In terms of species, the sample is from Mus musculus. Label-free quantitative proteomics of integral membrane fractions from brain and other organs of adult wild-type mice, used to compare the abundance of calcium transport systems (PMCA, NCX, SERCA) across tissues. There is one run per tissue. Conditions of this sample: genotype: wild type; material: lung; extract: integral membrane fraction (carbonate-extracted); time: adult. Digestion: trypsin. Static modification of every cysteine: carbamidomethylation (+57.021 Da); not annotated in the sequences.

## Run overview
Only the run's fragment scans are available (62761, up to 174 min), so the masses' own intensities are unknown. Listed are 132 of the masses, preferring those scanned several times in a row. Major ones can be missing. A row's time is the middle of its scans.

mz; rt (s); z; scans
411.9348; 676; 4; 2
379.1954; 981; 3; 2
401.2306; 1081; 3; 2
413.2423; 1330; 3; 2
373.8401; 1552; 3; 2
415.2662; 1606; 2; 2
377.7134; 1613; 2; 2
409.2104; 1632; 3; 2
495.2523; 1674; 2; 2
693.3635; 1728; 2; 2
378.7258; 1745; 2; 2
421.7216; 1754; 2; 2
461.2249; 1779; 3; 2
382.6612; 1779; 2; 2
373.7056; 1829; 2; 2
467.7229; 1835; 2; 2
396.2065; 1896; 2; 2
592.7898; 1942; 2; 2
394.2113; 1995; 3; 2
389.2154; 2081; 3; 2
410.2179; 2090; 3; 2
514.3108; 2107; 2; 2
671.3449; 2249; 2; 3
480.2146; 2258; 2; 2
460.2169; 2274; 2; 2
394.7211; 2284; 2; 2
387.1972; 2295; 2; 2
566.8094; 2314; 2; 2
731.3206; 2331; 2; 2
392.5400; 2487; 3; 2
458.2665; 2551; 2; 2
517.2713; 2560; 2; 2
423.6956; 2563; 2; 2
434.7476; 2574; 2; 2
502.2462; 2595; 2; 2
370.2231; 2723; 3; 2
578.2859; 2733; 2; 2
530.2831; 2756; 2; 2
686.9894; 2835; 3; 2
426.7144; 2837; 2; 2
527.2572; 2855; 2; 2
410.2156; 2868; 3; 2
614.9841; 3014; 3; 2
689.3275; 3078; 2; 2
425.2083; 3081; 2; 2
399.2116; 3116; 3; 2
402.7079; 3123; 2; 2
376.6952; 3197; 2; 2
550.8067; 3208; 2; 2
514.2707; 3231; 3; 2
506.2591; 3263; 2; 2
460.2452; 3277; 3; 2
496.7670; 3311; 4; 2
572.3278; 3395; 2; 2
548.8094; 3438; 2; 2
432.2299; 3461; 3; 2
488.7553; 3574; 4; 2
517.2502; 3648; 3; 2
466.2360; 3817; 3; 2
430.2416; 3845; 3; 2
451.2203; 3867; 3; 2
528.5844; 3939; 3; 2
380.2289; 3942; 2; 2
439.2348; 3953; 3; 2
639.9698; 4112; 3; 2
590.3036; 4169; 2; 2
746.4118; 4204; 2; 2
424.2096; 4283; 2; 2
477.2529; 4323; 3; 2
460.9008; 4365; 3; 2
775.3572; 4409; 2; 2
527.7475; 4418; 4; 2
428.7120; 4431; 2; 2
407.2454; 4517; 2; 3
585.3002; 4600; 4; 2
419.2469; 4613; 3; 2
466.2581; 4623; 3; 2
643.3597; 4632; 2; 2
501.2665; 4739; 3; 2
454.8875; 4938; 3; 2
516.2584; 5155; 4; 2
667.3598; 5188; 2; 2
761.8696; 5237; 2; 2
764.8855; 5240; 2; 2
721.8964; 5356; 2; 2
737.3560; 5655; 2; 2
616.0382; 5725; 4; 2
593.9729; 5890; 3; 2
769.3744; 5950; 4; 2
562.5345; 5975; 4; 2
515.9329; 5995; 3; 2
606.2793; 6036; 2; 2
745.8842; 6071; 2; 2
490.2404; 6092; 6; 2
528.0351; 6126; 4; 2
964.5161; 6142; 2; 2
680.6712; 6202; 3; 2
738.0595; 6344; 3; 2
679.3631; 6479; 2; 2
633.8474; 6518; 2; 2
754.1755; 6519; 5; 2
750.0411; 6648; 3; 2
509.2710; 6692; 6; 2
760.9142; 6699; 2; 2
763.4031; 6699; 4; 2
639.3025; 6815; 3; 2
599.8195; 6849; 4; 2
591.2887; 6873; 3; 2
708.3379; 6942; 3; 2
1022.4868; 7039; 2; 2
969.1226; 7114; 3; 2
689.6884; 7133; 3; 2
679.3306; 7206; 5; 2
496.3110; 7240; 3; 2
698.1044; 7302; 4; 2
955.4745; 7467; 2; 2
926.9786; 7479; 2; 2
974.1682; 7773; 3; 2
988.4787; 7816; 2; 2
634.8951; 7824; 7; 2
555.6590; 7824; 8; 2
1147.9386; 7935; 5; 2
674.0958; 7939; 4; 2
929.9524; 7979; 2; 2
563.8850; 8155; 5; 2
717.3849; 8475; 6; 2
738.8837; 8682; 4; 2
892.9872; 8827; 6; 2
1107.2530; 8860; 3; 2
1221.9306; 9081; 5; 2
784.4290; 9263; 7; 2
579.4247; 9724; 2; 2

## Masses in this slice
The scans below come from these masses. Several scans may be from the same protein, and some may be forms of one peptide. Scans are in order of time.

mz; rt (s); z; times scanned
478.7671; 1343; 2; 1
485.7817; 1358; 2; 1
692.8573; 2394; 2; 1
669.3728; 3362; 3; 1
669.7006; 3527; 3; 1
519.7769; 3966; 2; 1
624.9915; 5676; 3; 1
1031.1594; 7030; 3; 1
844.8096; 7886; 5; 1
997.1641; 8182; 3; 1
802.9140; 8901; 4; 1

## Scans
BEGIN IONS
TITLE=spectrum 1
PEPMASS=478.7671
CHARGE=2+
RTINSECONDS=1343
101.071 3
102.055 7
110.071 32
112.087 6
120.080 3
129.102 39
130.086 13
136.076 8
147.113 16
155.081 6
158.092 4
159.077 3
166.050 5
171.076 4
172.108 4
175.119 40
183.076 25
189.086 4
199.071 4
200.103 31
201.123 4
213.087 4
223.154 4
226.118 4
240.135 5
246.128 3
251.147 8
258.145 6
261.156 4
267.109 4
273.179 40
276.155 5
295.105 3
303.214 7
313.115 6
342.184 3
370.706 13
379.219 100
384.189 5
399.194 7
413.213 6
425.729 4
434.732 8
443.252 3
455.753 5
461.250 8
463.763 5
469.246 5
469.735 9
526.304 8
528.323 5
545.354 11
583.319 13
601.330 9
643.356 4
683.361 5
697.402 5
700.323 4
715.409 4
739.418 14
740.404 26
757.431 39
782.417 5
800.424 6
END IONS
Candidate peptides:
#1 AQPDTLRR 98%
Assigned peaks:
mz,ion
101.071,Q immonium
112.087,R-NH3 immonium
158.092,y1-NH3
172.108,a2
175.119,y1
183.076,b2-NH3
200.103,b2
213.087,internal PD
226.118,internal QP
273.179,y4++
370.706,y6-NH3++
379.219,y6++
434.732,y7-NH3++
443.252,y7++
528.323,y4-NH3
545.354,y4
583.319,internal PDTLR
643.356,y5-NH3
739.418,y6-H2O
740.404,y6-NH3
757.431,y6
782.417,b7

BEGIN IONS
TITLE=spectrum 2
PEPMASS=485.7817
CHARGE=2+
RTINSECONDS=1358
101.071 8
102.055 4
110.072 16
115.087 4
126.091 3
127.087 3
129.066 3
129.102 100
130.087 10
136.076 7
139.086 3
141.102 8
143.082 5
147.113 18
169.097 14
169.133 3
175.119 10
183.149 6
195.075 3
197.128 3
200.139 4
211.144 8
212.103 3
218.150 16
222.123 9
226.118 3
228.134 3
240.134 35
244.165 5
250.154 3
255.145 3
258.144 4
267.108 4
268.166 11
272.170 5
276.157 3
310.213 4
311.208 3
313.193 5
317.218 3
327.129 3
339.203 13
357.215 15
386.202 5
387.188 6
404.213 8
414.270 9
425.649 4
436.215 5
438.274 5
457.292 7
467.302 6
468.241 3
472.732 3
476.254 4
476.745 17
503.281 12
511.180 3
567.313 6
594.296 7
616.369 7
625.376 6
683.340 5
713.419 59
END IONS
Candidate peptides:
#1 EKPLVQEK 99%
Assigned peaks:
mz,ion
101.071,Q immonium
102.055,a1
129.102,y1-H2O
130.087,y1-NH3
147.113,y1
240.134,b2-H2O
258.144,b2
276.157,y2
310.213,internal PLV
339.203,b6-H2O++
357.215,y6++
386.202,y3-H2O
387.188,y3-NH3
404.213,y3
503.281,y4
567.313,internal PLVQE
616.369,y5
713.419,y6

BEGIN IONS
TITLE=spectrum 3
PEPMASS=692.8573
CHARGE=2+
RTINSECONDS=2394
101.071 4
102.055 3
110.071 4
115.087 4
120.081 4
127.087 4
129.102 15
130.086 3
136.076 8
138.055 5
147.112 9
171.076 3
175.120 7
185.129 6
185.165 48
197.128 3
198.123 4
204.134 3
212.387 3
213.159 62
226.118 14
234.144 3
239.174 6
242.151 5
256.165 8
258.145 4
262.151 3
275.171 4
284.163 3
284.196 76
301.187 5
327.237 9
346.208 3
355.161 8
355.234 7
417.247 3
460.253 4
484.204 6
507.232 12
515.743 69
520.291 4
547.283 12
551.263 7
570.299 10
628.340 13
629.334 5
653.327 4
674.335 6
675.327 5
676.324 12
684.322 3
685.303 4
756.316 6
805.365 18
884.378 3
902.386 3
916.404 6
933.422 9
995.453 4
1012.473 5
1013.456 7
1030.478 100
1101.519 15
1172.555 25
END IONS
Candidate peptides:
#1 VLAAPQEESNAQK 99%
Assigned peaks:
mz,ion
101.071,Q immonium
102.055,E immonium
129.102,y1-H2O
130.086,y1-NH3
147.112,y1
185.129,internal LA
185.165,a2
198.123,internal PQ-CO
213.159,b2
226.118,internal PQ
256.165,internal LAA
258.145,y2-NH3
275.171,y2
284.196,b3
327.237,a4
346.208,y3
355.161,internal PQE
355.234,b4
460.253,y4
484.204,internal PQEE
507.232,y9-NH3++
515.743,y9++
547.283,y5
551.263,y10++
676.324,y6
805.365,y7
916.404,y8-NH3
933.422,y8
1012.473,y9-H2O
1013.456,y9-NH3
1030.478,y9
1101.519,y10
1172.555,y11

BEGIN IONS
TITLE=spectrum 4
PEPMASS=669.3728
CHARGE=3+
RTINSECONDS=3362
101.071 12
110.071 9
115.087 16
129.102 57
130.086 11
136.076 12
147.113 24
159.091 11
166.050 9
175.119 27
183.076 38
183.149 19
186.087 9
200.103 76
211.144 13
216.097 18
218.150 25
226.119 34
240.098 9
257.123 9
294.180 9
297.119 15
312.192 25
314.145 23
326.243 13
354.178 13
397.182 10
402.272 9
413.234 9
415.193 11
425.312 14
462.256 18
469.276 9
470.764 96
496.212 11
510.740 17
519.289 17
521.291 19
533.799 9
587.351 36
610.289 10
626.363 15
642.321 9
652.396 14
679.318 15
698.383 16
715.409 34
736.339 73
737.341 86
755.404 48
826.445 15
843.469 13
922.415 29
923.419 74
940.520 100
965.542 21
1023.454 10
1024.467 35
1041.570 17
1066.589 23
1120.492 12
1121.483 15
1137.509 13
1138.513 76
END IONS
Candidate peptides:
#1 LKEQGQAPITPQQGQALAK 99%
Assigned peaks:
mz,ion
101.071,Q immonium
129.102,y1-H2O
130.086,y1-NH3
147.113,y1
218.150,y2
257.123,internal GQA
294.180,y6++
312.192,internal PIT
314.145,internal QGQ
354.178,internal PQQ
402.272,y4
462.256,y9-NH3++
470.764,y9++
521.291,y10++
533.799,b10++
587.351,y6
698.383,y7-NH3
715.409,y7
755.404,b7
826.445,y8-NH3
843.469,y8
940.520,y9
965.542,b9
1041.570,y10
1066.589,b10

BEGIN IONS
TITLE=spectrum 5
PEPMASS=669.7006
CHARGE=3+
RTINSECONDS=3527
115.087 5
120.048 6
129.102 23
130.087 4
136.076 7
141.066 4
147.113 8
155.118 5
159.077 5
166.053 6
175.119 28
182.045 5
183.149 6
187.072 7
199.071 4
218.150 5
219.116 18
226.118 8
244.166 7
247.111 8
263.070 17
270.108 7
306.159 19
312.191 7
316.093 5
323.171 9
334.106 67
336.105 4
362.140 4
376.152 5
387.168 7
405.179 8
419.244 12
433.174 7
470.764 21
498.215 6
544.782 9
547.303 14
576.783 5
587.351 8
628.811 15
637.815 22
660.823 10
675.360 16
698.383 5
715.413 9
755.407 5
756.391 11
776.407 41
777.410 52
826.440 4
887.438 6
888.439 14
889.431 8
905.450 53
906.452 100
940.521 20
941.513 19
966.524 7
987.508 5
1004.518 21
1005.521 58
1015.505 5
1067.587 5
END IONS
Candidate peptides:
#1 LKEQGQ[Deamidated]APITPQQGQALAK 45%
#2 LKEQ[Deamidated]GQAPITPQQGQALAK 40%
The peaks do not settle the modification site.
Assigned peaks (top candidate):
mz,ion
129.102,y1-H2O
130.087,y1-NH3
147.113,y1
218.150,y2
470.764,y9++
587.351,y6
698.383,y7-NH3
715.413,y7
756.391,b7
826.440,y8-NH3
940.521,y9
966.524,b9

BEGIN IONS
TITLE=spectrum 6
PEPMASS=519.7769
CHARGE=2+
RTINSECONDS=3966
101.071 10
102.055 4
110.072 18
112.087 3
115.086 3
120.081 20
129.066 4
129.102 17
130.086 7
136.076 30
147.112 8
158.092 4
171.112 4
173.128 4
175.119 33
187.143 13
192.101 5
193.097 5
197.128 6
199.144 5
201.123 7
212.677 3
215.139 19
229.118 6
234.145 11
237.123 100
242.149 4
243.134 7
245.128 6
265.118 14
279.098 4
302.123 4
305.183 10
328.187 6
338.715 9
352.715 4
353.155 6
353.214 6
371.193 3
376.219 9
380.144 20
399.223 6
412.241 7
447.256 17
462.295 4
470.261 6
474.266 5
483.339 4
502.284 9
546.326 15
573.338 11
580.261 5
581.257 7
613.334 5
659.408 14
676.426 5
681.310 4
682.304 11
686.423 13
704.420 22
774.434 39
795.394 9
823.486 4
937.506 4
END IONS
Candidate peptides:
#1 TYDLVAAASK 99%
Assigned peaks:
mz,ion
129.102,y1-H2O
130.086,y1-NH3
136.076,Y immonium
147.112,y1
171.112,internal VA
201.123,internal DL-CO
229.118,internal DL
234.145,y2
237.123,a2
242.149,internal VAA
265.118,b2
279.098,internal YD
305.183,y3
328.187,internal DLV
376.219,y4
380.144,b3
399.223,internal DLVA
447.256,y5
546.326,y6
659.408,y7
774.434,y8
937.506,y9

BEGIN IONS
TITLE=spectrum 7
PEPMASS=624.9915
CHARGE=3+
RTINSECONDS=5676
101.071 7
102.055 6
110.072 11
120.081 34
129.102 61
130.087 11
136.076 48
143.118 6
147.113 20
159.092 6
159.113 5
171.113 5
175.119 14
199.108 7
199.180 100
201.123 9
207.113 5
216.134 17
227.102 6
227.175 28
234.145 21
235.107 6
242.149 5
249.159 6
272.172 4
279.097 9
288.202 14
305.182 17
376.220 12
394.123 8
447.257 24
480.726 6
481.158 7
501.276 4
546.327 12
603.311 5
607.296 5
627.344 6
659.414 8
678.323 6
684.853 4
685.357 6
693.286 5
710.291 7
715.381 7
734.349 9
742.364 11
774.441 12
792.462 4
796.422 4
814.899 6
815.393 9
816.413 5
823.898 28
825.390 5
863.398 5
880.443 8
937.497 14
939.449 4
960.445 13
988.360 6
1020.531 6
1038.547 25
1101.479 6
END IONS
Against scan 6, this peptide measures about 834.41 Da heavier. Shared peaks include scan 6's y2, y3, y4, y5, y6, y7, y8 and y9.
Candidate peptides:
#1 IIYDDSKTYDLVAAASK 99%
Assigned peaks:
mz,ion
129.102,y1-H2O
130.087,y1-NH3
136.076,Y immonium
143.118,internal VA-CO
147.113,y1
171.113,internal VA
199.180,a2
216.134,y2-H2O
227.175,b2
234.145,y2
242.149,internal VAA
279.097,internal YD
305.182,y3
376.220,y4
394.123,internal YDD
447.257,y5
481.158,internal YDDS
546.327,y6
627.344,y12++
659.414,y7
684.853,y13++
685.357,y13++ iso1
742.364,y14++
774.441,y8
814.899,y15-H2O++
815.393,y15-NH3++
823.898,y15++
880.443,y16++
937.497,y9
1020.531,y10-H2O
1038.547,y10

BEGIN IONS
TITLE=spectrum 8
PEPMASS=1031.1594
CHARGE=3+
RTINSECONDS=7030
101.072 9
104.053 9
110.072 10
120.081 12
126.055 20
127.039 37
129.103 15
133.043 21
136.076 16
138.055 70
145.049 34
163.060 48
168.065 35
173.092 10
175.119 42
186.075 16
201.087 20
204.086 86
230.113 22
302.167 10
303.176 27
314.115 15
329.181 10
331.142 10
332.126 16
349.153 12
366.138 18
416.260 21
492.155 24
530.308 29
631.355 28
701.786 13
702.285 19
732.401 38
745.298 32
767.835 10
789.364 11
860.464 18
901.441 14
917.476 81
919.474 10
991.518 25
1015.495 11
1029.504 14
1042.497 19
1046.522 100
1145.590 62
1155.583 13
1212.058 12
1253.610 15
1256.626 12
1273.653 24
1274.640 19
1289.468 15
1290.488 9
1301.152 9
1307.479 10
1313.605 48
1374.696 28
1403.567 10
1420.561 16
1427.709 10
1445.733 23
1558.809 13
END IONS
Candidate peptides:
#1 EAMCPGVSGEDSSLLLATQVEGQTTNLQR 99%
Assigned peaks:
mz,ion
101.072,Q immonium
104.053,M immonium
133.043,C(cam) immonium
173.092,a2
175.119,y1
201.087,b2
230.113,internal TQ
303.176,y2
314.115,b3-H2O
329.181,internal TQV
332.126,b3
416.260,y3
492.155,b4
530.308,y4
631.355,y5
732.401,y6
745.298,b7
860.464,y7
917.476,y8
1029.504,y9-NH3
1046.522,y9
1145.590,y10
1256.626,y11-NH3
1273.653,y11
1289.468,b13-H2O
1307.479,b13
1374.696,y12
1420.561,b14
1427.709,y13-H2O
1445.733,y13
1558.809,y14

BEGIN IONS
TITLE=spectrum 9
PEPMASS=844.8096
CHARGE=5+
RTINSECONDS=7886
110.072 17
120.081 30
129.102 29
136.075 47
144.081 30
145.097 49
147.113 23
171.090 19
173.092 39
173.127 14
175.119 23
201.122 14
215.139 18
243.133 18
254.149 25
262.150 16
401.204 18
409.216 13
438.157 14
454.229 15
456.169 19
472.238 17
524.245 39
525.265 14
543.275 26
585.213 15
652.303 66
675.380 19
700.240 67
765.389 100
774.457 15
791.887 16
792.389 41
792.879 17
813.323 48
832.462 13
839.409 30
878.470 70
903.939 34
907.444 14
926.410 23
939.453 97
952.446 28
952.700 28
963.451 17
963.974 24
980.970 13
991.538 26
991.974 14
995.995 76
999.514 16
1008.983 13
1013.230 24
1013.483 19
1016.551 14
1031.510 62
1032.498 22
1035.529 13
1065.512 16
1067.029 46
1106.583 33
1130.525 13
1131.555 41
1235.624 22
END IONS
Candidate peptides: unassigned

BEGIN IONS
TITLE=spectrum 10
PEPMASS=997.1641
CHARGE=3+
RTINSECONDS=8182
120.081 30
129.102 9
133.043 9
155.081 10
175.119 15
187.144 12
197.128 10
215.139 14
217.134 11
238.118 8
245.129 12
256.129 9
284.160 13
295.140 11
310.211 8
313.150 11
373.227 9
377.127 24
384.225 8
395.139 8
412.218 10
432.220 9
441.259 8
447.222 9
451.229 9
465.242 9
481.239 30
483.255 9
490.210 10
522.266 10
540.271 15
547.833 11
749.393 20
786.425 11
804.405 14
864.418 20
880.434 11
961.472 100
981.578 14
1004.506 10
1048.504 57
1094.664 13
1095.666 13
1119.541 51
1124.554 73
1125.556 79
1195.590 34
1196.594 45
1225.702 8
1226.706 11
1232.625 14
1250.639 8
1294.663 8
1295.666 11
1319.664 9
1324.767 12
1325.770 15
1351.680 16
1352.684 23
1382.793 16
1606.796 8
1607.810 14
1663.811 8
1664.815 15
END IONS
Candidate peptides:
#1 TLSYPQTNVFVICFSIASPPSYENVR 90%
Assigned peaks:
mz,ion
120.081,F immonium
133.043,C(cam) immonium
175.119,y1
187.144,a2
197.128,b2-H2O
215.139,b2
238.118,internal ASP-H2O
256.129,internal ASP
284.160,b3-H2O
377.127,internal CFS-H2O
395.139,internal CFS
447.222,b4-H2O
481.239,y8++
864.418,y7
961.472,y8
1004.506,b9
1048.504,y9
1119.541,y10
1232.625,y11
1250.639,b11
1319.664,y12
Further peaks fit a co-eluting peptide: LPFKPTTPVIMVGPGTGVAPFMGFIQER, 3+, precursor 996.53. Ions: y3 432.220, y6 749.393, y7 880.434, b9 981.578, b10 1094.664, y9 1124.554, y10 1195.590, b11 1225.702, y11 1294.663, b12 1324.767, y12 1351.680, y15 1606.796

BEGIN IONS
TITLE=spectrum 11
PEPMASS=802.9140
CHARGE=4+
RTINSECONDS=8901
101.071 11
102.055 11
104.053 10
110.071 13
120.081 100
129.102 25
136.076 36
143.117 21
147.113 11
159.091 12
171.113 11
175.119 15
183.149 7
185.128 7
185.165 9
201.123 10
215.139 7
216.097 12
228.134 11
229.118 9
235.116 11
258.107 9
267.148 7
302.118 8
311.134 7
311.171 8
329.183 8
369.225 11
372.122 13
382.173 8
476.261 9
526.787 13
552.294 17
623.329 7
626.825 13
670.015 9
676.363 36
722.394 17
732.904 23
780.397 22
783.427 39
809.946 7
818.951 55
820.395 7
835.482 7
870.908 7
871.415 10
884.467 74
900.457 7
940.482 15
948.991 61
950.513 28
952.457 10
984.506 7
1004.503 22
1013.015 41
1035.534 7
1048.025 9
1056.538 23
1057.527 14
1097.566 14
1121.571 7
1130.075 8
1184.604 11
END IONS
Candidate peptides:
#1 GIPHAFVLDFSQEMATIVAEWINNRPPR 99%
Assigned peaks:
mz,ion
101.071,Q immonium
102.055,E immonium
104.053,M immonium
110.071,H immonium
120.081,F immonium
143.117,a2
159.091,W immonium
171.113,b2
175.119,y1
201.123,internal LD-CO
215.139,internal TI
216.097,internal SQ
228.134,internal IN
229.118,internal LD
235.116,internal PH
258.107,internal QE
369.225,y3
476.261,b5
526.787,y8++
552.294,internal PHAFV
623.329,b6
626.825,y10++
676.363,y11++
722.394,b7
732.904,y12++
783.427,y13++
809.946,y14-H2O++
818.951,y14++
835.482,b8
884.467,y15++
940.482,y16-NH3++
948.991,y16++
950.513,b9
1004.503,y17-NH3++
1013.015,y17++
1035.534,y8-NH3
1048.025,y18-NH3++
1056.538,y18++
1097.566,b10
1121.571,y19-NH3++
1130.075,y19++
1184.604,b11

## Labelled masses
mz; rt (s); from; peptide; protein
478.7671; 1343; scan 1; AQPDTLRR; Rhog
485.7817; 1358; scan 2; EKPLVQEK; Zyx
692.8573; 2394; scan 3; VLAAPQEESNAQK; Ldah
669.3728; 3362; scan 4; LKEQGQAPITPQQGQALAK; Rhog
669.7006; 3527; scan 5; LKEQGQ[Deamidated]APITPQQGQALAK (site uncertain); Rhog
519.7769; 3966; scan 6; TYDLVAAASK; Gucy1b1
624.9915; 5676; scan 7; IIYDDSKTYDLVAAASK; Gucy1b1
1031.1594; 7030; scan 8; EAMCPGVSGEDSSLLLATQVEGQTTNLQR; Jup
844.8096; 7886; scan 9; not assigned; -
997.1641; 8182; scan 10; TLSYPQTNVFVICFSIASPPSYENVR; Rhog
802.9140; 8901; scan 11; GIPHAFVLDFSQEMATIVAEWINNRPPR; Ldah

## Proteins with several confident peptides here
- Scans 1, 4, 5 and 10: 3 peptides of Rho-related GTP-binding protein RhoG (Rhog, P84096). These scans cover residues 69-94 and 121-147 of its 191 residues.
- Scans 3 and 11: 2 peptides of Lipid droplet-associated hydrolase (Ldah, Q8BVA5). These scans cover residues 94-106 and 298-325 of its 326 residues.
- Scans 6 and 7: 2 peptides of Guanylate cyclase soluble subunit beta-1 (Gucy1b1, O54865). These scans cover residues 41-57 of its 620 residues.